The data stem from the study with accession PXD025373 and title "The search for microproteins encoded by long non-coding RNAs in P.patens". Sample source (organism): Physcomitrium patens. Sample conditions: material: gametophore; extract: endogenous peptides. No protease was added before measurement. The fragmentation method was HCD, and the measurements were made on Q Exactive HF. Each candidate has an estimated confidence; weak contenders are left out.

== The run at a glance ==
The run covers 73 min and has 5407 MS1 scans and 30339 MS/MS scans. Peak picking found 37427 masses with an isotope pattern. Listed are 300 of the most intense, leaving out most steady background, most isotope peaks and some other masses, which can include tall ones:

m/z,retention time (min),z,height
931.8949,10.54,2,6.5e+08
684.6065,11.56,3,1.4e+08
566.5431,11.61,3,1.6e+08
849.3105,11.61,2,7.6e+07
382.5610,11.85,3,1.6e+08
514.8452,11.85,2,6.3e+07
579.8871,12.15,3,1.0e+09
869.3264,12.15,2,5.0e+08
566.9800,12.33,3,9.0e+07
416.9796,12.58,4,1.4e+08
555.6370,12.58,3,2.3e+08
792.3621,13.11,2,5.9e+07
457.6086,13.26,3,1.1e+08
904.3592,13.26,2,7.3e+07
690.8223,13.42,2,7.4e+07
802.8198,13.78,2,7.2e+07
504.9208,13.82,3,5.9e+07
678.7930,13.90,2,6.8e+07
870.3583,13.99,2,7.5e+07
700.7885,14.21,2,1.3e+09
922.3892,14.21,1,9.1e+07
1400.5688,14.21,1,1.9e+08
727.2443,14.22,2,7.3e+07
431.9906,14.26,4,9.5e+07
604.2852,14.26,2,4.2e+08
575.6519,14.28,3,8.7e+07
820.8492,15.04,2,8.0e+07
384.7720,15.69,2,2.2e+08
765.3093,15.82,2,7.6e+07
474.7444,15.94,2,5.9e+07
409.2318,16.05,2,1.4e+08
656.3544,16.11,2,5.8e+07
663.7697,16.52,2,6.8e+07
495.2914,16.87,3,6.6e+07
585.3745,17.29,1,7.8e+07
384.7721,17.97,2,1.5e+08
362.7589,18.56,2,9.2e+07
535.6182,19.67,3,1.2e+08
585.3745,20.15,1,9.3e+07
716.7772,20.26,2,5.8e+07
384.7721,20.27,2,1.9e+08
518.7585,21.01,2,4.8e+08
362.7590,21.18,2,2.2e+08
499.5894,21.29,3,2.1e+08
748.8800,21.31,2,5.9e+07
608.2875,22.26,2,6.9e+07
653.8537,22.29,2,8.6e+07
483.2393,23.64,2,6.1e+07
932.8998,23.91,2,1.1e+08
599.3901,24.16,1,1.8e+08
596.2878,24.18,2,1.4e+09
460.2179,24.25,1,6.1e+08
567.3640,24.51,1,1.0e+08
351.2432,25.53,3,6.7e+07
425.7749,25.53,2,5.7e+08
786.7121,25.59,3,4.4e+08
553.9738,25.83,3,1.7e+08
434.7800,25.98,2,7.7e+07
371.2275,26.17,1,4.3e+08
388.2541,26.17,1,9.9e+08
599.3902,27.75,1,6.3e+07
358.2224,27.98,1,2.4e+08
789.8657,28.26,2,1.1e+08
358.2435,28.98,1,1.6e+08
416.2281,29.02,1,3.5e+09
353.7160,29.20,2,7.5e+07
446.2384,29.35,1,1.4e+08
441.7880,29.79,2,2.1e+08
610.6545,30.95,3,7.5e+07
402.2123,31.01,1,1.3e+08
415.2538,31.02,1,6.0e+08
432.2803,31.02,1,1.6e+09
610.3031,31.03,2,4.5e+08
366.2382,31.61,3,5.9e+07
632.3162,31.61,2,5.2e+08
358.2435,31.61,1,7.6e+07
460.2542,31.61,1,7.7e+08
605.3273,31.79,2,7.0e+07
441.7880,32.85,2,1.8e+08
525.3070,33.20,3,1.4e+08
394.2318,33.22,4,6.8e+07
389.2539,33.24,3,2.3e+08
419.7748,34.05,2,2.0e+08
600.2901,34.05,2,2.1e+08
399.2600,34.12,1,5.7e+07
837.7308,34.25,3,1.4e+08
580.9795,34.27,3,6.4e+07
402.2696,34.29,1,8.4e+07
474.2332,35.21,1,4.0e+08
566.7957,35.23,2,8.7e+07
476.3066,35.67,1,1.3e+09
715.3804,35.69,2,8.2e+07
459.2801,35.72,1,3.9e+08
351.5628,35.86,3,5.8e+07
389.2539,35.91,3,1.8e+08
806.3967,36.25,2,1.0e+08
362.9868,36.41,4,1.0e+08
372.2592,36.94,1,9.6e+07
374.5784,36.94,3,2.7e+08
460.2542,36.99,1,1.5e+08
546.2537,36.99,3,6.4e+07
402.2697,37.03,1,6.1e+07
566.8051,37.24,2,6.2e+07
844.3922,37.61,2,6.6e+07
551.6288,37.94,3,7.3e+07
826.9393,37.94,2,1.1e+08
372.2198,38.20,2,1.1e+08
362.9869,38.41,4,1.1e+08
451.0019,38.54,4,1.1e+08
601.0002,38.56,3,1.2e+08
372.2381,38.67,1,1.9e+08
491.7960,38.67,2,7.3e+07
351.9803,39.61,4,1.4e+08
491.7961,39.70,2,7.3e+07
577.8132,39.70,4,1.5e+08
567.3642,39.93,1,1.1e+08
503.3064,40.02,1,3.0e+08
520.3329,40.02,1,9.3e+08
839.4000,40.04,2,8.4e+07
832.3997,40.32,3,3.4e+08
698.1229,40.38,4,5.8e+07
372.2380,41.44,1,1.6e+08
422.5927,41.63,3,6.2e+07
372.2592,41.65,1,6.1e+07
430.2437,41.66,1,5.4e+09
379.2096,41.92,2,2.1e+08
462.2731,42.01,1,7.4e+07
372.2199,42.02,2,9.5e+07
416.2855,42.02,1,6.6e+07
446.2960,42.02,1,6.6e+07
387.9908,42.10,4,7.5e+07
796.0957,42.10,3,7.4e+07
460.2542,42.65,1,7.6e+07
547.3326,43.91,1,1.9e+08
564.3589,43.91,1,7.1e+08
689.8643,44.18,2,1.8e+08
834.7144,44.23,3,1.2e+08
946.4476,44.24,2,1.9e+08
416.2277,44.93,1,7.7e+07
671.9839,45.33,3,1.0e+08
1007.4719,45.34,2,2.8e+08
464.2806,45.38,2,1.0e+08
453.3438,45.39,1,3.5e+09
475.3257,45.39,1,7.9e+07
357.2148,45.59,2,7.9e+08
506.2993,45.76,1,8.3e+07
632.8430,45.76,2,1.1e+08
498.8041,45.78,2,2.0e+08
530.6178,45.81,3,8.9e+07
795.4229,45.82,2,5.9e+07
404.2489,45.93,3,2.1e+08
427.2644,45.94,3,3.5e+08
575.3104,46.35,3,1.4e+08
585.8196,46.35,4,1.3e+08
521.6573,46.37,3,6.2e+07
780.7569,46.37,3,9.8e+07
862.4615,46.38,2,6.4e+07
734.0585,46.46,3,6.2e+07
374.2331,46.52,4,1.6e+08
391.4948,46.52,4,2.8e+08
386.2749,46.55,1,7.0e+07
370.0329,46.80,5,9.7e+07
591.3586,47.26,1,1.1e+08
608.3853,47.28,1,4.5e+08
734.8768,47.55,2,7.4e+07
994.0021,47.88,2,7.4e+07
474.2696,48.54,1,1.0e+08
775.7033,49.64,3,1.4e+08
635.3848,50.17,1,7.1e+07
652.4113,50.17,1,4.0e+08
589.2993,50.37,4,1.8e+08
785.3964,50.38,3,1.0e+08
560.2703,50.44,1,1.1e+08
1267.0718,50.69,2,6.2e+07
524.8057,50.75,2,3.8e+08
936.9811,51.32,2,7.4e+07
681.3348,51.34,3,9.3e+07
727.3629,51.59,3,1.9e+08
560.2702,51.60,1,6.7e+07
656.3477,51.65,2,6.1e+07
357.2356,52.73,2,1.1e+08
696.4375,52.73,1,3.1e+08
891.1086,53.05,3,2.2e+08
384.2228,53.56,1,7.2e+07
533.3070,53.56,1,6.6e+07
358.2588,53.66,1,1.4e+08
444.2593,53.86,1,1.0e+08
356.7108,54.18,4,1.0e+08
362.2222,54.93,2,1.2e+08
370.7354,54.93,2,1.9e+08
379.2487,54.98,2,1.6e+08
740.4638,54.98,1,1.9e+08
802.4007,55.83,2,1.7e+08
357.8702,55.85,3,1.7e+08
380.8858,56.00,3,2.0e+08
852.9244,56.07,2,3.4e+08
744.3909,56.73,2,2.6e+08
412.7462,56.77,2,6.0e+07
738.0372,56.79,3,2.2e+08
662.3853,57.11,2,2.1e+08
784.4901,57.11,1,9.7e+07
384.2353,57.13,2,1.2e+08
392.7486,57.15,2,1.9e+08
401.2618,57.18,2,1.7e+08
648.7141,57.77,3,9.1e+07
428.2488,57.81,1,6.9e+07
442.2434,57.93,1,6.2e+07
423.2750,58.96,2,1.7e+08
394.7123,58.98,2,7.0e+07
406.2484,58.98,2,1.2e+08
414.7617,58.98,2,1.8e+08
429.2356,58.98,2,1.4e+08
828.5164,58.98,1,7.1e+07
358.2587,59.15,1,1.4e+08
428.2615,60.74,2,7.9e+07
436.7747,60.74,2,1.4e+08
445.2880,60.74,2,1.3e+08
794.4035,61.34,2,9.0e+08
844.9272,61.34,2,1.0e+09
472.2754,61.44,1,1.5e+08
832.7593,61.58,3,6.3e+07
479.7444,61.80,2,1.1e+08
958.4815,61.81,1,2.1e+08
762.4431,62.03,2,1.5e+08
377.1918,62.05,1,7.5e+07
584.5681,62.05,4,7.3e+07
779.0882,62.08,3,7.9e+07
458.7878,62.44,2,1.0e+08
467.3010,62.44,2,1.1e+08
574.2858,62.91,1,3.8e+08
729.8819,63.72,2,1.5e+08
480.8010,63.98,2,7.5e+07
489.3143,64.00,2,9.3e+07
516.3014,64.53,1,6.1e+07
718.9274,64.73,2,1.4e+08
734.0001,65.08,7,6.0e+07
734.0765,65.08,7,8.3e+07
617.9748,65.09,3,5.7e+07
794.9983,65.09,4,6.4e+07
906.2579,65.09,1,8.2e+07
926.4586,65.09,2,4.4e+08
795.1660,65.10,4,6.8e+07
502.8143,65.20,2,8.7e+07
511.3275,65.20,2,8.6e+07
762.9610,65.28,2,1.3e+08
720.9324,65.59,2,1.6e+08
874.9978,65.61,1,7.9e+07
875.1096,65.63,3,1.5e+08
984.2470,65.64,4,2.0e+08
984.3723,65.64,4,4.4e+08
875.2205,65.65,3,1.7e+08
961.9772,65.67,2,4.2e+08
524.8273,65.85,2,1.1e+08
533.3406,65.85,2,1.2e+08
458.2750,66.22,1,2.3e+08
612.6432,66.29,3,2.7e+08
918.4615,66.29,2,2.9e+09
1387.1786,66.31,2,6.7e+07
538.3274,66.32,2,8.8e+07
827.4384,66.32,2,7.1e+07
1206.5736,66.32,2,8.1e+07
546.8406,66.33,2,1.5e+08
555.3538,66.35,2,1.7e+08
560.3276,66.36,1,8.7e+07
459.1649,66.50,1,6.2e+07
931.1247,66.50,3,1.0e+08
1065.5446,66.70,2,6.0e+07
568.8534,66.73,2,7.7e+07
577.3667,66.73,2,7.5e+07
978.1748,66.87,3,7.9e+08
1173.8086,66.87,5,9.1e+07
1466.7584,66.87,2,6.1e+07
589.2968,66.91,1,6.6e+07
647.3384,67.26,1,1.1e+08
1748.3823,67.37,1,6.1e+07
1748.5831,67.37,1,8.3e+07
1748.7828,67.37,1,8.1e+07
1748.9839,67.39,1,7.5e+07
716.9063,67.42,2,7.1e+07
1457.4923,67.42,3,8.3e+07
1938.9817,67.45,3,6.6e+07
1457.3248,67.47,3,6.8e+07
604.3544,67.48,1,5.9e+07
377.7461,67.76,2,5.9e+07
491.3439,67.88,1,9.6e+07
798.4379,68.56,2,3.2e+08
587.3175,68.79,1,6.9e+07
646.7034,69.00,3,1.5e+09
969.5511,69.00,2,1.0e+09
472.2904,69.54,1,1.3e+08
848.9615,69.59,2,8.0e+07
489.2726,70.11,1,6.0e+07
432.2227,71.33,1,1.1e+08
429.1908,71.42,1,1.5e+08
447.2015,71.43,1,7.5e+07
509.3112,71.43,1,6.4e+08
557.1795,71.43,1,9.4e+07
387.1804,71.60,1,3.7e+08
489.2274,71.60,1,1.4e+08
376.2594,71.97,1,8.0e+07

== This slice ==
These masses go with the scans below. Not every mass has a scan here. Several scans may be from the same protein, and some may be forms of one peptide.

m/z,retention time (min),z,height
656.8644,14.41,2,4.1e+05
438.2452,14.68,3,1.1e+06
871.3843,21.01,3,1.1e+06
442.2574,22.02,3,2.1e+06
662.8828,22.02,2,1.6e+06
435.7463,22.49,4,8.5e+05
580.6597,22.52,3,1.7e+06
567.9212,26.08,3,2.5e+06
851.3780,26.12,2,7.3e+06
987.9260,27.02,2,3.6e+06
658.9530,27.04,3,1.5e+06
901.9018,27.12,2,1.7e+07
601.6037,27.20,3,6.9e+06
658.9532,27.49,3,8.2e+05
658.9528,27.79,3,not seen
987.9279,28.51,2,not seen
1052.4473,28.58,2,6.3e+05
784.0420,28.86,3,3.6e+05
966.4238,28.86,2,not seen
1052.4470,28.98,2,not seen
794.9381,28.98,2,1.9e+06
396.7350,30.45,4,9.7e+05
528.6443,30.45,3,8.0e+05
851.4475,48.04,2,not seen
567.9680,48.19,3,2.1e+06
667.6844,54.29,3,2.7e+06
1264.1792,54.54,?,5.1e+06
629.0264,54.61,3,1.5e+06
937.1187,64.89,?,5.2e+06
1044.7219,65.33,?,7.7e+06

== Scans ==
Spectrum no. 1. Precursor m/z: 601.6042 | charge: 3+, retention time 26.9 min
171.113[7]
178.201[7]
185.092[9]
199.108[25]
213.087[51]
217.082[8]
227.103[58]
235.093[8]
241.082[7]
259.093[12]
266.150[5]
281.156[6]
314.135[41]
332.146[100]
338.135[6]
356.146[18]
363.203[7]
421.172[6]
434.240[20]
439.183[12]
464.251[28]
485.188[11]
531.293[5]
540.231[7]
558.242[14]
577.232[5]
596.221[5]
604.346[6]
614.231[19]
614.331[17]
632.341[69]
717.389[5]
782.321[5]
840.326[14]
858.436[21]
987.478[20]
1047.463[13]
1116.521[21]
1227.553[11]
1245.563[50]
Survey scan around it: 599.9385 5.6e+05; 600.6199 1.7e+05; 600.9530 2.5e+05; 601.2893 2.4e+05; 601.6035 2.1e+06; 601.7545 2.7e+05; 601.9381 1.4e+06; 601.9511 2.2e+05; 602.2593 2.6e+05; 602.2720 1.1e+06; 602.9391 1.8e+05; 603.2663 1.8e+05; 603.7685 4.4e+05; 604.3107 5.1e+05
Call: TPPPAPAPEEEEPEPDT (confidence 99%)
Identified fragments:
  235.093 y2 +DT
  332.146 y3 +P
  558.242 y5 +PE
  199.108 b2 +TP
  464.251 b5 +PPA
  632.341 b7 +PA
  858.436 b9 +PE
  987.478 b10 +E
  1116.521 b11 +E
  1245.563 b12 +E
  217.082 y2-18
  314.135 y3-18
  540.231 y5-18
  614.331 b7-18
  1227.553 b12-18
  171.113 a2
  604.346 a7
  185.092 int PD-28
  213.087 int PD
  227.103 int PE
  241.082 int EE-18
  259.093 int EE
  266.150 int PPA
  338.135 int PEE-18
  356.146 int PEE
  363.203 int PPPA
  434.240 int PPAPA
  439.183 int PEPD
  485.188 int PEEE
  531.293 int PPPAPA
  614.231 int PEEEE

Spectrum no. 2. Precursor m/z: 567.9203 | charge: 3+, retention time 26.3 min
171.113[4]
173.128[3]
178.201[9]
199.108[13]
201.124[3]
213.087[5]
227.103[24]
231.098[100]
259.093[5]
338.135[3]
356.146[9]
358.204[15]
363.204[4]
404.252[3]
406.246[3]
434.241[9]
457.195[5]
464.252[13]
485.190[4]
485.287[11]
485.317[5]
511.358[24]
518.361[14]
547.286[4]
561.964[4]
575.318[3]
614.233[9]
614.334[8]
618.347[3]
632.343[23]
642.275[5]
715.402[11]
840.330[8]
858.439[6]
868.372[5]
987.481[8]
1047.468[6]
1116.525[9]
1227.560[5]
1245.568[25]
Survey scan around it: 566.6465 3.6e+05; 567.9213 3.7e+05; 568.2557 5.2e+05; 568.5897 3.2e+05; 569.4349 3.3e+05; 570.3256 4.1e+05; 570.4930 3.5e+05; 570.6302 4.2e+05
Relative to scan 1, this peptide measures about 101.05 Da lighter. Recurring here: that scan's b2, b5, b7, b9, b10, b11 and b12. Moved by the same mass: scan 1's y3 to 231.098 (y2 here), y5 to 457.195 (y4 here).
Call: TPPPAPAPEEEEPEPD (confidence 99%)
Identified fragments:
  231.098 y2 +PD
  457.195 y4 +PE
  199.108 b2 +TP
  464.252 b5 +PPA
  632.343 b7 +PA
  858.439 b9 +PE
  987.481 b10 +E
  1116.525 b11 +E
  1245.568 b12 +E
  213.087 y2-18
  614.334 b7-18
  1227.560 b12-18
  171.113 a2
  227.103 int PE
  259.093 int EE
  338.135 int PEE-18
  356.146 int PEE
  363.204 int PPPA
  434.241 int PPAPA
  485.190 int PEEE
  614.233 int PEEEE

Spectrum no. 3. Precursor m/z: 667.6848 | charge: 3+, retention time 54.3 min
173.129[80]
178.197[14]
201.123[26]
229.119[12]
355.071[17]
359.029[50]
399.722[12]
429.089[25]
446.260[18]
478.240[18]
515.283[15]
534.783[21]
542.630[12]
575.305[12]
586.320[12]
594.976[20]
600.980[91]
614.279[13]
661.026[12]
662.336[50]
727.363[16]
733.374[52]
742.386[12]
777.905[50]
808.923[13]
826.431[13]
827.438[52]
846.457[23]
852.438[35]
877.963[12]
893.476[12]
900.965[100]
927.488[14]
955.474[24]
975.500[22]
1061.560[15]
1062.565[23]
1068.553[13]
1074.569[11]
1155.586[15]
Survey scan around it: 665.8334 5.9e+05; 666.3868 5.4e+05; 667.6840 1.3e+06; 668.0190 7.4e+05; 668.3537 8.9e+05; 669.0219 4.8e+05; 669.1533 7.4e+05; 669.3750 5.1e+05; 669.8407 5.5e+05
Call: SLPSEGDKIVELASEKAVE (confidence 99%)
Identified fragments:
  446.260 y4
  575.305 y5 +E
  662.336 y6 +S
  733.374 y7 +A
  846.457 y8 +L
  975.500 y9 +E
  1074.569 y10 +V
  808.923 y15^2+
  852.438 y16^2+ +S
  900.965 y17^2+ +P
  600.980 y17^3+
  201.123 b2 +SL
  1155.586 b11
  877.963 b17^2+
  229.119 y2-18
  173.129 a2
  614.279 int PSEGDK

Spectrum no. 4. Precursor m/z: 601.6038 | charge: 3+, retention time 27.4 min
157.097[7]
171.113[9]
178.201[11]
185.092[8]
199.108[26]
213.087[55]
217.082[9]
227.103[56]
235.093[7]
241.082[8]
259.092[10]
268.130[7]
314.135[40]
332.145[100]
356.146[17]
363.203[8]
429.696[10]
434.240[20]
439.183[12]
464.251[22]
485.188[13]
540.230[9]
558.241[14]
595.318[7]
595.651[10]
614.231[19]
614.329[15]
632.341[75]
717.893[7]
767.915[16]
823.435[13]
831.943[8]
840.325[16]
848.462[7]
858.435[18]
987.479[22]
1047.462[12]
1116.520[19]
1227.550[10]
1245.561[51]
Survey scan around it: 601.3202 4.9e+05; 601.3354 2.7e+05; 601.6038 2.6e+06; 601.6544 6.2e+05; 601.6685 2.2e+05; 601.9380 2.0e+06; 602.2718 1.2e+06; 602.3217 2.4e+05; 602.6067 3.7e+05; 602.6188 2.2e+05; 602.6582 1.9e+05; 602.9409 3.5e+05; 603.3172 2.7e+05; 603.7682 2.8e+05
The same precursor as scan 1. Shared peaks include scan 1's b7, b9, b10, b11, b12, y2, y3 and y5.
Call: TPPPAPAPEEEEPEPDT (confidence 99%)
Identified fragments:
  235.093 y2 +DT
  332.145 y3 +P
  558.241 y5 +PE
  199.108 b2 +TP
  464.251 b5 +PPA
  632.341 b7 +PA
  858.435 b9 +PE
  987.479 b10 +E
  1116.520 b11 +E
  1245.561 b12 +E
  217.082 y2-18
  314.135 y3-18
  540.230 y5-18
  614.329 b7-18
  1227.550 b12-18
  171.113 a2
  185.092 int PD-28
  213.087 int PD
  227.103 int PE
  241.082 int EE-18
  259.092 int EE
  356.146 int PEE
  363.203 int PPPA
  434.240 int PPAPA
  439.183 int PEPD
  485.188 int PEEE
  614.231 int PEEEE

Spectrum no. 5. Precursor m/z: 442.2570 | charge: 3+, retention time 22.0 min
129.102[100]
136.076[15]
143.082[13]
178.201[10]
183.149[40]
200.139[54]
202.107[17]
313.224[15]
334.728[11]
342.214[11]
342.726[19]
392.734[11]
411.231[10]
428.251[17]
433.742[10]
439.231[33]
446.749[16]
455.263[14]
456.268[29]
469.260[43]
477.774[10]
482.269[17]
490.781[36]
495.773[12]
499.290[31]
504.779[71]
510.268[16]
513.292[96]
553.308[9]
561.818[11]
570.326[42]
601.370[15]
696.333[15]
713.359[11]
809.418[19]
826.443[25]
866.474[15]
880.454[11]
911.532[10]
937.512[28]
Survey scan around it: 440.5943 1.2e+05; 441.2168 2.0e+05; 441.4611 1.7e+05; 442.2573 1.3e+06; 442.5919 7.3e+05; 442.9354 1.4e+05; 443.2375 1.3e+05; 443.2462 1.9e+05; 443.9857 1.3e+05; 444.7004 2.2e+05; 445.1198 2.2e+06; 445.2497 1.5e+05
Call: AKIDAAKAAANPIA (confidence 99%)
Identified fragments:
  200.139 b2 +AK
  313.224 b3 +I
  428.251 b4 +D
  499.290 b5 +A
  570.326 b6 +A
  911.532 b10
  456.268 b10^2+
  513.292 b11^2+ +N
  561.818 b12^2+ +P
  504.779 b11-17^2+
  143.082 int AA
  342.214 int AAKA

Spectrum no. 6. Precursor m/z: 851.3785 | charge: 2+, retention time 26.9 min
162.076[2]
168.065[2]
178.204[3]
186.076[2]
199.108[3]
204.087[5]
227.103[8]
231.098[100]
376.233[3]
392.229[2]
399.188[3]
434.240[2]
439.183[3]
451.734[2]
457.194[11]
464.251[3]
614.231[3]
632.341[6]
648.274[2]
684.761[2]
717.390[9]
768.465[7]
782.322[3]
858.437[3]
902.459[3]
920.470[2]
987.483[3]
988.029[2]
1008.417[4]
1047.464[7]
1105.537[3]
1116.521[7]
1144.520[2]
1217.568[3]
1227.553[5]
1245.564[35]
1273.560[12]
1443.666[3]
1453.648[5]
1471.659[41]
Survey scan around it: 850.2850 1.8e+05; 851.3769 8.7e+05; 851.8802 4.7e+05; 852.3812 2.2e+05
Same neutral mass as scan 2, at another charge. The peaks in common include scan 2's b5, b7, b9, b10, b11, b12, y2 and y4.
Call: TPPPAPAPEEEEPEPD (confidence 99%)
Identified fragments:
  231.098 y2 +PD
  457.194 y4 +PE
  199.108 b2 +TP
  464.251 b5 +PPA
  632.341 b7 +PA
  858.437 b9 +PE
  987.483 b10 +E
  1116.521 b11 +E
  1245.564 b12 +E
  1471.659 b14 +PE
  439.183 y4-18
  1227.553 b12-18
  1453.648 b14-18
  1217.568 a12
  1443.666 a14
  227.103 int PE
  434.240 int PPAPA
  614.231 int PEEEE

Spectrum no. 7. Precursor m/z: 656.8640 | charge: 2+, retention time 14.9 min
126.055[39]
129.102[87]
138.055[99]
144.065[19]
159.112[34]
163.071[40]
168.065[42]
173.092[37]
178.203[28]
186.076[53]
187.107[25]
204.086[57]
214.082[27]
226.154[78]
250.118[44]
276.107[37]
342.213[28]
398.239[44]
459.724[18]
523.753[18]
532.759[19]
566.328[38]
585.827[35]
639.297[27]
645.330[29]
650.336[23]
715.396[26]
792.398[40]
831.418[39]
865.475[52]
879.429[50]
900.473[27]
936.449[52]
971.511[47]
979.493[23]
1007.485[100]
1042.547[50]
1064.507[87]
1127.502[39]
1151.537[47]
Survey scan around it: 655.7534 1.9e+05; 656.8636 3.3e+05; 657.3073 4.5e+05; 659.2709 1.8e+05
Call: AAKAAANPIASAEK (confidence 90%)
Identified fragments:
  715.396 y7
  900.473 y9 +AN
  971.511 y10 +A
  1042.547 y11 +A
  585.827 y12^2+ +K
  342.213 b4
  129.102 y1-18

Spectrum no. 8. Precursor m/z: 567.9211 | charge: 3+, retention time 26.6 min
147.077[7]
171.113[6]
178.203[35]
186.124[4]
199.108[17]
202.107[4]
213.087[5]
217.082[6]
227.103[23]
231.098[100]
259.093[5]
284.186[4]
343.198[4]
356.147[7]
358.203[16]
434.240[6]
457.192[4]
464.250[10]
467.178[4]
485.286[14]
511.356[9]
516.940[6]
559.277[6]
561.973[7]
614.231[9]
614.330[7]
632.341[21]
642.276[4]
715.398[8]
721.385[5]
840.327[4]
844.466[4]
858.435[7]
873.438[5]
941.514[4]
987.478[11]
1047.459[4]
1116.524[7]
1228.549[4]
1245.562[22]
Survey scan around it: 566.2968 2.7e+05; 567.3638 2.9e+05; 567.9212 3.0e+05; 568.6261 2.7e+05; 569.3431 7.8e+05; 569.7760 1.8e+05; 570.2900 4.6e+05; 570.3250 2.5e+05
The same neutral mass as scan 6, at another charge and at about the same time. Recurring here: that scan's b5, b7, b9, b10, b11, b12, y2 and y4.
Call: TPPPAPAPEEEEPEPD (confidence 99%)
Identified fragments:
  231.098 y2 +PD
  457.192 y4 +PE
  199.108 b2 +TP
  464.250 b5 +PPA
  632.341 b7 +PA
  858.435 b9 +PE
  987.478 b10 +E
  1116.524 b11 +E
  1245.562 b12 +E
  213.087 y2-18
  614.330 b7-18
  171.113 a2
  227.103 int PE
  259.093 int EE
  356.147 int PEE
  434.240 int PPAPA
  614.231 int PEEEE

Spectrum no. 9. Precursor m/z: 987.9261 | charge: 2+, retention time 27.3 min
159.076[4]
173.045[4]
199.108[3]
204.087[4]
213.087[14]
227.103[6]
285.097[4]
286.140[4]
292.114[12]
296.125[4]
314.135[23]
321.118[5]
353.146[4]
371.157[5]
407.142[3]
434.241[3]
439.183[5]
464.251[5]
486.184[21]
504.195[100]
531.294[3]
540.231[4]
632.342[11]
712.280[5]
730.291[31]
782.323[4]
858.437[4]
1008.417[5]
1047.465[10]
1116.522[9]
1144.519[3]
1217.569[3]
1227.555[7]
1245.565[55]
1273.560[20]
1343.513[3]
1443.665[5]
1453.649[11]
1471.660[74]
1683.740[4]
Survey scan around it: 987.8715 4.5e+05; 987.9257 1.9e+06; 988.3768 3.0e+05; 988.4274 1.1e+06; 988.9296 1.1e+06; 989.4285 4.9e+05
Against scan 1, the neutral mass is about 172.05 Da heavier. The peaks in common include that scan's b2, b5, b7, b9, b11 and b12. Shifted by that mass: that scan's y2 to 407.142 (y4 here), y3 to 504.195 (y5 here), y5 to 730.291 (y7 here).
Call: TPPPAPAPEEEEPEPDTGD (confidence 99%)
Identified fragments:
  292.114 y3 +TGD
  407.142 y4 +D
  504.195 y5 +P
  730.291 y7 +PE
  1343.513 y12
  199.108 b2 +TP
  464.251 b5 +PPA
  632.342 b7 +PA
  858.437 b9 +PE
  1116.522 b11 +EE
  1245.565 b12 +E
  1471.660 b14 +PE
  1683.740 b16 +PD
  486.184 y5-18
  712.280 y7-18
  1227.555 b12-18
  1453.649 b14-18
  1217.569 a12
  1443.665 a14
  159.076 int TG
  213.087 int PD
  227.103 int PE
  296.125 int PDT-18
  314.135 int PDT
  371.157 int PDTG
  434.241 int PPAPA
  439.183 int PEPD
  531.294 int PPPAPA
  540.231 int PEPDT

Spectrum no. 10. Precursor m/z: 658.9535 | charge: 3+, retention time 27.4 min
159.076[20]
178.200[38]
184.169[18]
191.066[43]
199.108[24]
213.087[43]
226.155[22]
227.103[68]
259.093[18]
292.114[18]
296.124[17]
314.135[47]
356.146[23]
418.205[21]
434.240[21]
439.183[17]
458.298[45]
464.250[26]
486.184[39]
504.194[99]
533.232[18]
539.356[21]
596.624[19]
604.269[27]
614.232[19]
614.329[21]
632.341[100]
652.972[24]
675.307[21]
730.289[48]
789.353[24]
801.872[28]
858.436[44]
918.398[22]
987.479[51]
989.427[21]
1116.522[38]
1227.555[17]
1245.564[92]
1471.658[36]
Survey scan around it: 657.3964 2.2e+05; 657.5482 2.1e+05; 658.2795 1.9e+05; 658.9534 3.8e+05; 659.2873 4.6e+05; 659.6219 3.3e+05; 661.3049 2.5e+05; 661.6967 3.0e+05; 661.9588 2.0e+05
The same neutral mass as scan 9, at another charge and at about the same time. Recurring here: scan 9's b7, b9, b11, b12, b14, y3, y5 and y7.
Call: TPPPAPAPEEEEPEPDTGD (confidence 99%)
Identified fragments:
  191.066 y2 +GD
  292.114 y3 +T
  504.194 y5 +PD
  730.289 y7 +PE
  199.108 b2 +TP
  464.250 b5 +PPA
  632.341 b7 +PA
  858.436 b9 +PE
  987.479 b10 +E
  1116.522 b11 +E
  1245.564 b12 +E
  1471.658 b14 +PE
  486.184 y5-18
  614.329 b7-18
  1227.555 b12-18
  159.076 int TG
  213.087 int PD
  227.103 int PE
  259.093 int EE
  296.124 int PDT-18
  314.135 int PDT
  356.146 int PEE
  434.240 int PPAPA
  439.183 int PEPD
  614.232 int PEEEE
Further peaks fit a co-eluting peptide: DAGKDLQEKAENAADGARD [z=3] - y4 418.205, y5 533.232, y6 604.269, y7 675.307, y8 789.353, y10 989.427

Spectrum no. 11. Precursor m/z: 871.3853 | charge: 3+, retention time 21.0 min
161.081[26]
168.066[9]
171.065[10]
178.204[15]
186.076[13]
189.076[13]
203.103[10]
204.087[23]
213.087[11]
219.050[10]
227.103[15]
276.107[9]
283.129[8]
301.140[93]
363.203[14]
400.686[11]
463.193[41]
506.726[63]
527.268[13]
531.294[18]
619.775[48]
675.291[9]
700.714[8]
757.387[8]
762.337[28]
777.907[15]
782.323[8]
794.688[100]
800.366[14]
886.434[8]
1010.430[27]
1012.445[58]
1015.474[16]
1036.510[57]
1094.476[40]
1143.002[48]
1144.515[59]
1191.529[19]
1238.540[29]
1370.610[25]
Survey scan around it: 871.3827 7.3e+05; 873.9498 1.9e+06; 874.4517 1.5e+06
Call: ETPPPAPAPEEEEPEPDTGDSRQH (confidence 90%)
Identified fragments:
  527.268 y4
  800.366 y7 +TGD
  400.686 y7^2+
  1012.445 y9 +PD
  506.726 y9^2+
  1238.540 y11 +PE
  619.775 y11^2+
  1010.430 y18^2+
  1094.476 y20^2+ +PA
  1143.002 y21^2+ +P
  762.337 y21^3+
  1191.529 y22^2+ +P
  794.688 y22^3+
  675.291 y12-18^2+
  213.087 b2-18
  203.103 a2
  363.203 int PPPA
  531.294 int PPPAPA

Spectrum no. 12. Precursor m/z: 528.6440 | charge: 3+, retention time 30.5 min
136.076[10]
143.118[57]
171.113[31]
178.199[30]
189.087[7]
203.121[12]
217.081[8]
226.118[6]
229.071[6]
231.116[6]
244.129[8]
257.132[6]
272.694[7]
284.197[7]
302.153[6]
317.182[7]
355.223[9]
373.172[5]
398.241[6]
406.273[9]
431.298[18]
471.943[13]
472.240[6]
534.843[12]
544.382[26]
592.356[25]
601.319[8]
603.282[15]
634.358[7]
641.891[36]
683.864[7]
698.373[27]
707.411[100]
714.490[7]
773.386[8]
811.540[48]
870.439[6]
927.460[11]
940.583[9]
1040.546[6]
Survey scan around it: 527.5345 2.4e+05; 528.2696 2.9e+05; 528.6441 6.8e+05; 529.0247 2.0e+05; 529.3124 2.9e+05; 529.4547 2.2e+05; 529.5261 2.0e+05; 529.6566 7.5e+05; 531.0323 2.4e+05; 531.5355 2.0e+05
Call: AVMVDKEPGIIGKVK (confidence 99%)
Identified fragments:
  431.298 y4
  544.382 y5 +I
  272.694 y5^2+
  714.490 y7 +GI
  811.540 y8 +P
  406.273 y8^2+
  940.583 y9 +E
  534.843 y10^2+ +K
  592.356 y11^2+ +D
  641.891 y12^2+ +V
  707.411 y13^2+ +M
  471.943 y13^3+
  171.113 b2 +AV
  302.153 b3 +M
  773.386 b7
  870.439 b8 +P
  927.460 b9 +G
  1040.546 b10 +I
  143.118 a2
  203.121 int VM-28
  231.116 int VM
  244.129 int DK
  284.197 int GII
  373.172 int DKE
  472.240 int VDKE

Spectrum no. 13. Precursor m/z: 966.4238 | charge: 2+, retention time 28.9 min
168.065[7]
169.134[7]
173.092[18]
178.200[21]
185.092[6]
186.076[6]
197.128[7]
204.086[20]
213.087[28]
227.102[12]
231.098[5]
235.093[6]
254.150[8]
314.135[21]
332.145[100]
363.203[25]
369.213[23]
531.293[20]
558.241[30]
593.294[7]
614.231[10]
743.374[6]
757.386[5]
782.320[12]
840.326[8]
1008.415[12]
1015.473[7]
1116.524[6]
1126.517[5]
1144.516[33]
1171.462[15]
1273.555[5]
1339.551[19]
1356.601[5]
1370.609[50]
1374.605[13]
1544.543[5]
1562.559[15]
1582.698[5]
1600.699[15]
Relative to scan 1, the neutral mass is about 129.04 Da heavier. The peaks in common include that scan's y2, y3 and y5. Shifted by that mass: that scan's b5 to 593.294 (b6 here), b10 to 1116.524 (b11 here), b12 to 1374.605 (b13 here).
Call: ETPPPAPAPEEEEPEPDT (confidence 90%)
Identified fragments:
  235.093 y2 +DT
  332.145 y3 +P
  558.241 y5 +PE
  1171.462 y10
  1339.551 y12 +PA
  231.098 b2 +ET
  593.294 b6
  1116.524 b11
  1374.605 b13 +EE
  1600.699 b15 +PE
  314.135 y3-18
  213.087 b2-18
  743.374 b8-18
  1356.601 b13-18
  1582.698 b15-18
  227.102 int PE
  363.203 int PPPA
  531.293 int PPPAPA
  614.231 int PEEEE

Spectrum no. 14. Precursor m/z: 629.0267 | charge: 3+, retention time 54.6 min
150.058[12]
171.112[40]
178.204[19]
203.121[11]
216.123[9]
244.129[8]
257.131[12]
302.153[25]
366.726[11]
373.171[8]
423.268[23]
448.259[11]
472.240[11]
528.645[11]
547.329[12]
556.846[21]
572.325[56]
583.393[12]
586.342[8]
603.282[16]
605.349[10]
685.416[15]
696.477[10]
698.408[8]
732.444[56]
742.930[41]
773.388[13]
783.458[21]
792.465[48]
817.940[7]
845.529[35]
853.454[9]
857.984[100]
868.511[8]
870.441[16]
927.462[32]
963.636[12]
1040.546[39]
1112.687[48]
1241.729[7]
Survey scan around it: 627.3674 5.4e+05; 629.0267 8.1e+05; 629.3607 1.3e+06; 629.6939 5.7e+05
Against scan 12, this peptide measures about 301.15 Da heavier. Shared peaks include that scan's b2, b3, b7, b8, b9 and b10. Moved by the same mass, divided by the ion's charge: that scan's y4 to 732.444 (y7 here), y5 to 845.529 (y8 here), y5^2+ to 423.268 (y8^2+ here), y8 to 1112.687 (y11 here), y8^2+ to 556.846 (y11^2+ here).
Call: AVMVDKEPGIIGKVKGLM (confidence 99%)
Identified fragments:
  150.058 y1 +M
  448.259 y4 +KGL
  547.329 y5 +V
  732.444 y7 +GK
  366.726 y7^2+
  845.529 y8 +I
  423.268 y8^2+
  1112.687 y11 +PGI
  556.846 y11^2+
  1241.729 y12 +E
  685.416 y13^2+ +K
  742.930 y14^2+ +D
  792.465 y15^2+ +V
  528.645 y15^3+
  857.984 y16^2+ +M
  572.325 y16^3+
  605.349 y17^3+ +V
  171.112 b2 +AV
  302.153 b3 +M
  773.388 b7
  870.441 b8 +P
  927.462 b9 +G
  1040.546 b10 +I
  783.458 b15^2+
  868.511 b17^2+ +GL
  216.123 y4-17^2+
  244.129 int DK
  373.171 int DKE
  472.240 int VDKE

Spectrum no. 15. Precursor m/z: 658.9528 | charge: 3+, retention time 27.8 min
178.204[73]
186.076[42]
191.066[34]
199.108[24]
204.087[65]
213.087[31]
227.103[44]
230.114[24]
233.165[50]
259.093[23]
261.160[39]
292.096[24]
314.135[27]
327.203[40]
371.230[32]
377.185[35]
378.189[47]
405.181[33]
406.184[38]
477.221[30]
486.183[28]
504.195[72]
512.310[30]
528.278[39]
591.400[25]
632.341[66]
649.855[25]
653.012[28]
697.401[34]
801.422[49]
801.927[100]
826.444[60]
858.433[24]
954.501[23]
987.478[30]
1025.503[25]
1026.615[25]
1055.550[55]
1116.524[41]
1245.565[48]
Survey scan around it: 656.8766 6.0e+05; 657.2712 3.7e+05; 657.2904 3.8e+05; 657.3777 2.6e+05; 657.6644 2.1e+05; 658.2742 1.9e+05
The same neutral mass as scan 9, at another charge. The peaks in common include that scan's b2, b7, b9, b11, b12 and y5.
Call: TPPPAPAPEEEEPEPDTGD (confidence 90%)
Identified fragments:
  191.066 y2 +GD
  504.195 y5 +PDT
  199.108 b2 +TP
  632.341 b7
  858.433 b9 +PE
  987.478 b10 +E
  1116.524 b11 +E
  1245.565 b12 +E
  486.183 y5-18
  314.135 int PDT

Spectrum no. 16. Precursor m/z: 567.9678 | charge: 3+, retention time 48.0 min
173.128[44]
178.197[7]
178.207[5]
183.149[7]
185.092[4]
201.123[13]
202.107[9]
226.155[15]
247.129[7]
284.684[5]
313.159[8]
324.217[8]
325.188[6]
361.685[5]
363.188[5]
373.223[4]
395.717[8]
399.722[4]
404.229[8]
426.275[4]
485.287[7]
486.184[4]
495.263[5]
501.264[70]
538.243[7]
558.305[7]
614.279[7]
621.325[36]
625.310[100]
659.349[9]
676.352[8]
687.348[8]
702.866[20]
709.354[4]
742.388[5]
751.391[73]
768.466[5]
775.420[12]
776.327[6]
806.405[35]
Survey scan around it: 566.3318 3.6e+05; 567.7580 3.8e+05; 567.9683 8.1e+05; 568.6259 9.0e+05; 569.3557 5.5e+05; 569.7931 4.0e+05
Against scan 3, this peptide measures about 299.15 Da lighter. The peaks in common include that scan's b2. Shifted by that mass, divided by the ion's charge: that scan's y6 to 363.188 (y3 here), y9 to 676.352 (y6 here), y10 to 775.420 (y7 here), y15^2+ to 659.349 (y12^2+ here), y16^2+ to 702.866 (y13^2+ here).
Call: SLPSEGDKIVELASEK (confidence 90%)
Identified fragments:
  363.188 y3 +SEK
  676.352 y6 +ELA
  775.420 y7 +V
  659.349 y12^2+
  702.866 y13^2+ +S
  751.391 y14^2+ +P
  501.264 y14^3+
  201.123 b2 +SL
  742.388 y14-18^2+
  173.128 a2
  486.184 int PSEGD
  614.279 int PSEGDK

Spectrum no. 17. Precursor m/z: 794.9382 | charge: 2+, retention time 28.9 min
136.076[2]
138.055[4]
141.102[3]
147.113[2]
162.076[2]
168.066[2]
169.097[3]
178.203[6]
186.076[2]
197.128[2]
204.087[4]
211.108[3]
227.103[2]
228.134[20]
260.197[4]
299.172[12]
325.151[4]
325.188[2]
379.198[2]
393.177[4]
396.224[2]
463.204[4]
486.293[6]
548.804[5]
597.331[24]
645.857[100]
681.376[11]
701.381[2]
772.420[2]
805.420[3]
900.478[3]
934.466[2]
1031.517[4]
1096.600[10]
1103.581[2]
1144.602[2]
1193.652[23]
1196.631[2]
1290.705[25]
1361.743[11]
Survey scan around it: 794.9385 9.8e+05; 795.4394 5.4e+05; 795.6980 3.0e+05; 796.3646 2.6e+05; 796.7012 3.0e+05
Call: VQAPPPVQASQPEIK (confidence 99%)
Identified fragments:
  147.113 y1 +K
  260.197 y2 +I
  486.293 y4 +PE
  701.381 y6 +SQ
  772.420 y7 +A
  900.478 y8 +Q
  1096.600 y10 +PV
  548.804 y10^2+
  1193.652 y11 +P
  597.331 y11^2+
  1290.705 y12 +P
  645.857 y12^2+
  1361.743 y13 +A
  681.376 y13^2+
  228.134 b2 +VQ
  299.172 b3 +A
  396.224 b4 +P
  1103.581 b11
  211.108 b2-17
  379.198 b4-17
  141.102 int AP-28
  169.097 int AP
  197.128 int PV
  227.103 int PE
  325.188 int PVQ

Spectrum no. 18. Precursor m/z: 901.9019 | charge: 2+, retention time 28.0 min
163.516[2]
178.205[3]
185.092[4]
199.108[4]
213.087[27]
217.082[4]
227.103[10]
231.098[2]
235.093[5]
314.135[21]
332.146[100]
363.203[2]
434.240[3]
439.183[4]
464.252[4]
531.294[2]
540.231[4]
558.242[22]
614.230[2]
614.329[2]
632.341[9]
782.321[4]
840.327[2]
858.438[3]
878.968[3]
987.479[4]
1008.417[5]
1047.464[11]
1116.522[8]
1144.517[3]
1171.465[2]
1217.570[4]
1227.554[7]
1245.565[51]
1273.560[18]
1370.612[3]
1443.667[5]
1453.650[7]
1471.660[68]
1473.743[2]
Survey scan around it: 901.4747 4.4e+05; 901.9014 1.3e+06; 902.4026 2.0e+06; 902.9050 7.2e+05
Same neutral mass as scan 4, at another charge. Recurring here: scan 4's b7, b9, b10, b11, b12, y2, y3 and y5.
Call: TPPPAPAPEEEEPEPDT (confidence 99%)
Identified fragments:
  235.093 y2 +DT
  332.146 y3 +P
  558.242 y5 +PE
  1171.465 y10
  199.108 b2 +TP
  464.252 b5 +PPA
  632.341 b7 +PA
  858.438 b9 +PE
  987.479 b10 +E
  1116.522 b11 +E
  1245.565 b12 +E
  1471.660 b14 +PE
  217.082 y2-18
  314.135 y3-18
  540.231 y5-18
  614.329 b7-18
  1227.554 b12-18
  1453.650 b14-18
  1217.570 a12
  1443.667 a14
  185.092 int PD-28
  213.087 int PD
  227.103 int PE
  363.203 int PPPA
  434.240 int PPAPA
  439.183 int PEPD
  531.294 int PPPAPA
  614.230 int PEEEE

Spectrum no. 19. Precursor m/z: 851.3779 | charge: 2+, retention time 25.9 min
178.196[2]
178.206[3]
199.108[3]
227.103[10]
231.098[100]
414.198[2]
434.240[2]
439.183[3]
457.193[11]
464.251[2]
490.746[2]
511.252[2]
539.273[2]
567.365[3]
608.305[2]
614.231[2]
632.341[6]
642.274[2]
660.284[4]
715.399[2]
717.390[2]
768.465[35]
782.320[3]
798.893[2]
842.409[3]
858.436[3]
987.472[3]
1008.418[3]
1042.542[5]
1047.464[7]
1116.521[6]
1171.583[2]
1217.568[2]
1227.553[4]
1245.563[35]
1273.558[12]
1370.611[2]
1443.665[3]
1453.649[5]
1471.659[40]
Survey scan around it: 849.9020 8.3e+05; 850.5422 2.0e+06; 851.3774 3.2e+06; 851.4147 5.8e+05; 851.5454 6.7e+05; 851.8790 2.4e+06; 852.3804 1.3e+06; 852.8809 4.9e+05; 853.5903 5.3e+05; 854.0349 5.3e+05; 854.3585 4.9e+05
The same neutral mass as scan 8, in a different charge state. Shared peaks include scan 8's b5, b7, b9, b10, b11, b12, y2 and y4.
Call: TPPPAPAPEEEEPEPD (confidence 99%)
Identified fragments:
  231.098 y2 +PD
  457.193 y4 +PE
  199.108 b2 +TP
  464.251 b5 +PPA
  632.341 b7 +PA
  858.436 b9 +PE
  987.472 b10 +E
  1116.521 b11 +E
  1245.563 b12 +E
  1471.659 b14 +PE
  439.183 y4-18
  1227.553 b12-18
  1453.649 b14-18
  1217.568 a12
  1443.665 a14
  227.103 int PE
  434.240 int PPAPA
  614.231 int PEEEE
Further peaks fit a co-eluting peptide: ESDAKEPETPDVGKLS [z=2] - b6 660.284, y7 715.399, y10 1042.542, y11 1171.583

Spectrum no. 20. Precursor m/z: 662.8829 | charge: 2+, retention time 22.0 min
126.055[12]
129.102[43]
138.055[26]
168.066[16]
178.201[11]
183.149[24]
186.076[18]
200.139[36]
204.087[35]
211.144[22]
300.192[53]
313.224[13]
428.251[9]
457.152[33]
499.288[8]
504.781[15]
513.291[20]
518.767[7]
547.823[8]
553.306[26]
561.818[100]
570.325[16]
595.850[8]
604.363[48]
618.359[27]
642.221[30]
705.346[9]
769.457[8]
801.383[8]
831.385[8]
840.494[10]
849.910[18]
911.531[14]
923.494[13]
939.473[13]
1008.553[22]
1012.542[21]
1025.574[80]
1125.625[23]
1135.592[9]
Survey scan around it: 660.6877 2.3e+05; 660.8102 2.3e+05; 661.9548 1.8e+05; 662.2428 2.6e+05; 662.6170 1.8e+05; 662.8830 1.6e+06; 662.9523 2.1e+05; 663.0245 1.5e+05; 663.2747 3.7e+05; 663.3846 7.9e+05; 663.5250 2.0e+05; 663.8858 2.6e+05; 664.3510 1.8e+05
The same neutral mass as scan 5, at another charge and at about the same time. Recurring here: scan 5's b2, b3, b4, b5, b6, b10, b11^2+ and b12^2+.
Call: AKIDAAKAAANPIA (confidence 99%)
Identified fragments:
  300.192 y3 +PIA
  1012.542 y11
  1125.625 y12 +I
  200.139 b2 +AK
  313.224 b3 +I
  428.251 b4 +D
  499.288 b5 +A
  570.325 b6 +A
  769.457 b8 +KA
  840.494 b9 +A
  911.531 b10 +A
  1025.574 b11 +N
  513.291 b11^2+
  561.818 b12^2+ +P
  618.359 b13^2+ +I
  1008.553 b11-17
  504.781 b11-17^2+
  183.149 int PI-28
  211.144 int PI

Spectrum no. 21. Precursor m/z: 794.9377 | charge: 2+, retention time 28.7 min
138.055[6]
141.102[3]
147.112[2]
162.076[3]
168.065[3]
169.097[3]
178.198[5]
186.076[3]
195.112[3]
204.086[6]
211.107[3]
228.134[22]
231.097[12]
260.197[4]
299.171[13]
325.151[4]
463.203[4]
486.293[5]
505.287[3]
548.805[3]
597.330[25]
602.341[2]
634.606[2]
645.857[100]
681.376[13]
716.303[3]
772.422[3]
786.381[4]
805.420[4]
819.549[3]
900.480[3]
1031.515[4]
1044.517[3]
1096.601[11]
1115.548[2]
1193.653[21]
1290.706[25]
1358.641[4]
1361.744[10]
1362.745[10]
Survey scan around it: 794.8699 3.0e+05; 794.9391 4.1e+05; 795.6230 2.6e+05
Same precursor as scan 17 and at about the same time. Shared peaks include that scan's y10, y10^2+, y11, y11^2+, y12, y12^2+, y13 and y13^2+.
Call: VQAPPPVQASQPEIK (confidence 99%)
Identified fragments:
  147.112 y1 +K
  260.197 y2 +I
  486.293 y4 +PE
  772.422 y7 +ASQ
  900.480 y8 +Q
  1096.601 y10 +PV
  548.805 y10^2+
  1193.653 y11 +P
  597.330 y11^2+
  1290.706 y12 +P
  645.857 y12^2+
  1361.744 y13 +A
  681.376 y13^2+
  228.134 b2 +VQ
  299.171 b3 +A
  211.107 b2-17
  141.102 int AP-28
  169.097 int AP
  195.112 int PP
  1362.745 y13 13C

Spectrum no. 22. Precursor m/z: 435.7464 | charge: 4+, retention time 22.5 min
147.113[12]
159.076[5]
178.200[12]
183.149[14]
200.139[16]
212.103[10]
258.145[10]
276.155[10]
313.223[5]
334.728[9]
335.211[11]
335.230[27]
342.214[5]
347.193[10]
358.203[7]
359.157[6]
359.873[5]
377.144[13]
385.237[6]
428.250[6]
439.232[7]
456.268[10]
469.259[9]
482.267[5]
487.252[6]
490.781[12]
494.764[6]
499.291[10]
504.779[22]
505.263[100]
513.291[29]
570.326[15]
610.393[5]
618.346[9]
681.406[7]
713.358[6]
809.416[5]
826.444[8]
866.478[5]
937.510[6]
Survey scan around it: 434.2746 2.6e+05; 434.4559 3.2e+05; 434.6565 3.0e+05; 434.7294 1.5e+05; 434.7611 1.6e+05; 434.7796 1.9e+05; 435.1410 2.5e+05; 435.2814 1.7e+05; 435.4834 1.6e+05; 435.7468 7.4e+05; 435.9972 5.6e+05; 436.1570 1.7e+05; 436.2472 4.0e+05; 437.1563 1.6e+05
Relative to scan 20, the neutral mass is about 415.21 Da heavier. Shared peaks include that scan's b2, b3, b4, b5, b6 and b11^2+.
Call: AKIDAAKAAANPIASAEK (confidence 99%)
Identified fragments:
  147.113 y1 +K
  276.155 y2 +E
  347.193 y3 +A
  505.263 y5 +AS
  618.346 y6 +I
  358.203 y7^2+ +P
  200.139 b2 +AK
  313.223 b3 +I
  428.250 b4 +D
  499.291 b5 +A
  570.326 b6 +A
  385.237 b8^2+ +KA
  456.268 b10^2+ +AA
  513.291 b11^2+ +N
  258.145 y2-18
  487.252 y5-18
  504.779 b11-17^2+
  159.076 int AS
  212.103 int NP
  342.214 int AAKA
  359.157 int ASAE

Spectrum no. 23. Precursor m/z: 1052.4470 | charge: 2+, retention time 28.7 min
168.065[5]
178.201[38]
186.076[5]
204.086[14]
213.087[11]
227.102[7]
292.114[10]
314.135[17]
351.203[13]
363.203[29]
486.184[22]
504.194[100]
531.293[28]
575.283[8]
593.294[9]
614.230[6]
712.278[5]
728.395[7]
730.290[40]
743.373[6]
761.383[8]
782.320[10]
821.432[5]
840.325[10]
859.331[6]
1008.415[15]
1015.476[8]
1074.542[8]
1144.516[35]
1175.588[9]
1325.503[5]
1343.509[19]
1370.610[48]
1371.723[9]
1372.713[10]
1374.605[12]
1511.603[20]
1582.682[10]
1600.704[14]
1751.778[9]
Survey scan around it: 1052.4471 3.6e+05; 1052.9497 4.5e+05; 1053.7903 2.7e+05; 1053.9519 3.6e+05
Compared with scan 10, this peptide measures about 129.04 Da heavier. Shared peaks include scan 10's y3, y5 and y7. Moved by the same mass: scan 10's b5 to 593.294 (b6 here), b7 to 761.383 (b8 here), b12 to 1374.605 (b13 here), b14 to 1600.704 (b15 here).
Call: ETPPPAPAPEEEEPEPDTGD (confidence 90%)
Identified fragments:
  292.114 y3 +TGD
  504.194 y5 +PD
  730.290 y7 +PE
  859.331 y8 +E
  1343.509 y12
  1511.603 y14 +PA
  593.294 b6
  761.383 b8 +PA
  1374.605 b13
  1600.704 b15 +PE
  486.184 y5-18
  712.278 y7-18
  1325.503 y12-18
  213.087 b2-18
  575.283 b6-18
  743.373 b8-18
  1582.682 b15-18
  227.102 int PE
  314.135 int PDT
  363.203 int PPPA
  531.293 int PPPAPA
  614.230 int PEEEE

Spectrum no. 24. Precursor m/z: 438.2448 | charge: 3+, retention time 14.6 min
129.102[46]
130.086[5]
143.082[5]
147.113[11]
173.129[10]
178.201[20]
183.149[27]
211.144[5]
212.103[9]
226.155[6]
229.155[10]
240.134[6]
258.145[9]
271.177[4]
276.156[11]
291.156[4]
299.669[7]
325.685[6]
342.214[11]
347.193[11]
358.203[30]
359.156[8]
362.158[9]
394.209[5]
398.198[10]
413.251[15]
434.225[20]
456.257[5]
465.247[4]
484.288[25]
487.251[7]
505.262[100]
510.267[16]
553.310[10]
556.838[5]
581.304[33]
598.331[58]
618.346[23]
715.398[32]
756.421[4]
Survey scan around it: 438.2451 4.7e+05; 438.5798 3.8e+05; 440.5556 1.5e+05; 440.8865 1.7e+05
Against scan 22, this peptide measures about 427.24 Da lighter. Recurring here: that scan's y1, y2, y3, y5, y6 and y7^2+. Shifted by that mass, divided by the ion's charge: scan 22's b6 to 143.082 (b2 here), b11^2+ to 299.669 (b7^2+ here).
Call: AAKAAANPIASAEK (confidence 99%)
Identified fragments:
  147.113 y1 +K
  276.156 y2 +E
  347.193 y3 +A
  434.225 y4 +S
  505.262 y5 +A
  618.346 y6 +I
  715.398 y7 +P
  358.203 y7^2+
  143.082 b2 +AA
  271.177 b3 +K
  342.214 b4 +A
  413.251 b5 +A
  484.288 b6 +A
  598.331 b7 +N
  299.669 b7^2+
  129.102 y1-18
  130.086 y1-17
  258.145 y2-18
  487.251 y5-18
  581.304 b7-17
  291.156 b7-17^2+
  183.149 int PI-28
  211.144 int PI
  212.103 int NP
  359.156 int ASAE

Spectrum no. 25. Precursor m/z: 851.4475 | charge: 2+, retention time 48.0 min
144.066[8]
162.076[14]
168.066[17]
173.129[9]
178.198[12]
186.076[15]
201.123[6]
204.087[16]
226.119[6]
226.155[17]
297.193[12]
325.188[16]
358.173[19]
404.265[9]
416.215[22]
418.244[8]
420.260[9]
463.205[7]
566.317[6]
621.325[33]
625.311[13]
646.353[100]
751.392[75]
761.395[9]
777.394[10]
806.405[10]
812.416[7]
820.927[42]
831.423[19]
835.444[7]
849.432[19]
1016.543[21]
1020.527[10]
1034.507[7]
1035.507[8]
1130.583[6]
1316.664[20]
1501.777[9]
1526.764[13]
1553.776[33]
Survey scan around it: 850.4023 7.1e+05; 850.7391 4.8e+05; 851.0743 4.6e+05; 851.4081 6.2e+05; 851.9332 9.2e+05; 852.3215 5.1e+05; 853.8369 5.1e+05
Call: SLPSEGDKIVELASEK (confidence 60%) / another sequence or form (confidence 40%)
Identified fragments:
  566.317 y10^2+
  1501.777 y14
  751.392 y14^2+
  201.123 b2 +SL
  416.215 y4-18
  173.129 a2

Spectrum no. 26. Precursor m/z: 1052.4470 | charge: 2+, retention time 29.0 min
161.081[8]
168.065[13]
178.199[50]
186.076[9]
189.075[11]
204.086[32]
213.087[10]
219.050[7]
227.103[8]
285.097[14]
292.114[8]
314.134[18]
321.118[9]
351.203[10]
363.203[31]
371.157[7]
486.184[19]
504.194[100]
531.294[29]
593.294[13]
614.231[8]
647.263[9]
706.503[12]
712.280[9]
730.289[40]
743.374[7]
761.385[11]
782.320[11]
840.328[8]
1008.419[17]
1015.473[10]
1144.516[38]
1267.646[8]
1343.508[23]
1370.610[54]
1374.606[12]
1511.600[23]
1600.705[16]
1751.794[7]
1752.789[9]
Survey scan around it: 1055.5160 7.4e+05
The same precursor as scan 23 and at about the same time. Shared peaks include scan 23's b8, b13, b15, y3, y5, y7, y12 and y14.
Call: ETPPPAPAPEEEEPEPDTGD (confidence 90%)
Identified fragments:
  292.114 y3 +TGD
  504.194 y5 +PD
  730.289 y7 +PE
  1343.508 y12
  1511.600 y14 +PA
  593.294 b6
  761.385 b8 +PA
  1374.606 b13
  1600.705 b15 +PE
  486.184 y5-18
  712.280 y7-18
  213.087 b2-18
  743.374 b8-18
  314.134 int PDT
  363.203 int PPPA
  371.157 int PDTG
  531.294 int PPPAPA
  614.231 int PEEEE

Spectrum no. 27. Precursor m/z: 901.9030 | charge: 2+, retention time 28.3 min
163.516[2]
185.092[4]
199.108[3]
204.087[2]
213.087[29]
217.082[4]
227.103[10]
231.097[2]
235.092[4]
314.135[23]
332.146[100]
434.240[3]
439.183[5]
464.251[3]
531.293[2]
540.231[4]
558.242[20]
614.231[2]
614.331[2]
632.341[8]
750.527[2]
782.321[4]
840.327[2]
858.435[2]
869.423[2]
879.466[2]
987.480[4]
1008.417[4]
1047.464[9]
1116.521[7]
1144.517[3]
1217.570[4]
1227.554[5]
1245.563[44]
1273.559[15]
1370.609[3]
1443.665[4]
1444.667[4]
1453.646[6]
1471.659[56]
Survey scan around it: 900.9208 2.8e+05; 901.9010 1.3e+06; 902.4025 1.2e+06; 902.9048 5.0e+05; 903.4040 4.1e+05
The same neutral mass as scan 1, in a different charge state. Recurring here: scan 1's b7, b9, b10, b11, b12, y2, y3 and y5.
Call: TPPPAPAPEEEEPEPDT (confidence 99%)
Identified fragments:
  235.092 y2 +DT
  332.146 y3 +P
  558.242 y5 +PE
  199.108 b2 +TP
  464.251 b5 +PPA
  632.341 b7 +PA
  858.435 b9 +PE
  987.480 b10 +E
  1116.521 b11 +E
  1245.563 b12 +E
  1471.659 b14 +PE
  217.082 y2-18
  314.135 y3-18
  540.231 y5-18
  614.331 b7-18
  1227.554 b12-18
  1453.646 b14-18
  1217.570 a12
  1443.665 a14
  185.092 int PD-28
  213.087 int PD
  227.103 int PE
  434.240 int PPAPA
  439.183 int PEPD
  531.293 int PPPAPA
  614.231 int PEEEE
  1444.667 a14 13C

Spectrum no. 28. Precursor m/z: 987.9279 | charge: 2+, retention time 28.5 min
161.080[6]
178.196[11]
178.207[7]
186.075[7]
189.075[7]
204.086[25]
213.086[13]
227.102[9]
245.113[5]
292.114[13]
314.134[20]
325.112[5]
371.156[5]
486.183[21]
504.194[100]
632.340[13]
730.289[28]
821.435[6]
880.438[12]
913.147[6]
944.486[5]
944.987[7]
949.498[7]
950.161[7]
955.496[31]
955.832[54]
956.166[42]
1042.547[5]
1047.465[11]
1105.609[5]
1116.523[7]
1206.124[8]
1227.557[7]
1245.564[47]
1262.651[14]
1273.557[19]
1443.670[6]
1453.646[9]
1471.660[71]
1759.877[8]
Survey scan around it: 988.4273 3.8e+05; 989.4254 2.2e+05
Same neutral mass as scan 10, at another charge. Recurring here: that scan's b7, b11, b12, b14, y3, y5 and y7.
Call: TPPPAPAPEEEEPEPDTGD (confidence 90%)
Identified fragments:
  292.114 y3 +TGD
  504.194 y5 +PD
  730.289 y7 +PE
  632.340 b7
  1116.523 b11
  1245.564 b12 +E
  1471.660 b14 +PE
  486.183 y5-18
  1227.557 b12-18
  1453.646 b14-18
  1443.670 a14
  213.086 int PD
  227.102 int PE
  314.134 int PDT
  371.156 int PDTG

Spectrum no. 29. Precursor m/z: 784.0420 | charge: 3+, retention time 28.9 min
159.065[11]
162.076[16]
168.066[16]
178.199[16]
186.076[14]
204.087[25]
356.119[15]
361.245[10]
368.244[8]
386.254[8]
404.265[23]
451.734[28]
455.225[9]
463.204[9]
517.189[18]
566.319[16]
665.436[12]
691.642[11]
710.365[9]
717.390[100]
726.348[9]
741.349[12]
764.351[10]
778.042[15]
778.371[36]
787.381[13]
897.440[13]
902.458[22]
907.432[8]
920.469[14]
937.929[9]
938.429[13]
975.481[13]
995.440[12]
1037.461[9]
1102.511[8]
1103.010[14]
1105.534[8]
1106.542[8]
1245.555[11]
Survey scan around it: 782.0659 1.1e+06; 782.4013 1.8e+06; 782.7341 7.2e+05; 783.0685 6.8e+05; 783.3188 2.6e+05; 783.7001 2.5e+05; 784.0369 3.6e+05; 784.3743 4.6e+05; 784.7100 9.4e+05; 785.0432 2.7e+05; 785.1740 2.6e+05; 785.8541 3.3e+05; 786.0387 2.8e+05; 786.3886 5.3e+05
Call: GPRDGAVMENFRKDGEDDTIK (confidence 60%) / another sequence or form (confidence 40%)
Identified fragments:
  361.245 y3 +TIK
  787.381 b14^2+
  937.929 b17^2+ +GED
  995.440 b18^2+ +D
  1102.511 b20^2+ +TI
  1037.461 b19-17^2+
  778.042 prec-18^3+
  778.371 prec-17^3+
  938.429 b17^2+ 13C
  1103.010 b20^2+ 13C

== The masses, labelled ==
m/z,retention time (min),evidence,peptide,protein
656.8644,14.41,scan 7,AAKAAANPIASAEK,Uncharacterized protein (A9RP59)
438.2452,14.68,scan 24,AAKAAANPIASAEK,Uncharacterized protein (A9RP59)
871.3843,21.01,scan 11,ETPPPAPAPEEEEPEPDTGDSRQH,Tr-type G domain-containing protein (A0A2K1IAA5)
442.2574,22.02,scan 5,AKIDAAKAAANPIA,Uncharacterized protein (A9RP59)
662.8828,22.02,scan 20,AKIDAAKAAANPIA,Uncharacterized protein (A9RP59)
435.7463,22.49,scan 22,AKIDAAKAAANPIASAEK,Uncharacterized protein (A9RP59)
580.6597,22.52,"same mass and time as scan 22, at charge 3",AKIDAAKAAANPIASAEK,Uncharacterized protein (A9RP59)
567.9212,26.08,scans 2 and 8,TPPPAPAPEEEEPEPD,Tr-type G domain-containing protein (A0A2K1IAA5)
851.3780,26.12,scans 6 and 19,TPPPAPAPEEEEPEPD,Tr-type G domain-containing protein (A0A2K1IAA5)
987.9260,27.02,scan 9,TPPPAPAPEEEEPEPDTGD,Tr-type G domain-containing protein (A0A2K1IAA5)
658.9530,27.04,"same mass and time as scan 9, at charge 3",TPPPAPAPEEEEPEPDTGD,Tr-type G domain-containing protein (A0A2K1IAA5)
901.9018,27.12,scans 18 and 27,TPPPAPAPEEEEPEPDT,Tr-type G domain-containing protein (A0A2K1IAA5)
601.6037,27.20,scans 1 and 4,TPPPAPAPEEEEPEPDT,Tr-type G domain-containing protein (A0A2K1IAA5)
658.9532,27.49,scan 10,TPPPAPAPEEEEPEPDTGD,Tr-type G domain-containing protein (A0A2K1IAA5)
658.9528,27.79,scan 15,TPPPAPAPEEEEPEPDTGD,Tr-type G domain-containing protein (A0A2K1IAA5)
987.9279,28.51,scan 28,TPPPAPAPEEEEPEPDTGD,Tr-type G domain-containing protein (A0A2K1IAA5)
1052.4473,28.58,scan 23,ETPPPAPAPEEEEPEPDTGD,Tr-type G domain-containing protein (A0A2K1IAA5)
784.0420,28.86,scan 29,GPRDGAVMENFRKDGEDDTIK (uncertain),"Uncharacterized protein (A9SRN3), if the peptide is right"
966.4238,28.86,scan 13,ETPPPAPAPEEEEPEPDT,Tr-type G domain-containing protein (A0A2K1IAA5)
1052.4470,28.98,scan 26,ETPPPAPAPEEEEPEPDTGD,Tr-type G domain-containing protein (A0A2K1IAA5)
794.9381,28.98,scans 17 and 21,VQAPPPVQASQPEIK,Tr-type G domain-containing protein (A0A2K1IAA5)
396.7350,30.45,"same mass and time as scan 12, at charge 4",AVMVDKEPGIIGKVK,Uncharacterized protein (A9SRN3)
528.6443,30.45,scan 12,AVMVDKEPGIIGKVK,Uncharacterized protein (A9SRN3)
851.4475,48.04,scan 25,SLPSEGDKIVELASEK (uncertain),"Uncharacterized protein (A0A2K1IF67), if the peptide is right"
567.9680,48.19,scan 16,SLPSEGDKIVELASEK,Uncharacterized protein (A0A2K1IF67)
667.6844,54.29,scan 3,SLPSEGDKIVELASEKAVE,Uncharacterized protein (A0A2K1IF67)
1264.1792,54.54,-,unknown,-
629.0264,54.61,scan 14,AVMVDKEPGIIGKVKGLM,Uncharacterized protein (A9SRN3)
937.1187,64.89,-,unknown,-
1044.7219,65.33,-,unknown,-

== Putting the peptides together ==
- Scans 1, 2, 4, 6, 8, 9, 10, 11, 13, 15, 17, 18, 19, 21, 23, 26, 27 and 28: 7 peptides of Tr-type G domain-containing protein (LOC112278346, A0A2K1IAA5). These scans cover residues 57-71 and 119-142 of its 576 residues.
- Scans 3 and 16: 2 peptides of Uncharacterized protein (LOC112276828, A0A2K1IF67). These scans cover residues 69-87 of its 742 residues. Scan 25 may belong here too.
- Scans 5, 7, 20, 22 and 24: 3 peptides of Uncharacterized protein (LOC112296072, A9RP59). These scans cover residues 117-134 of its 134 residues.
- Scans 12 and 14: 2 peptides of Uncharacterized protein (PHYPA_016527, A9SRN3). These scans cover residues 36-53 of its 271 residues. Scan 29 may belong here too.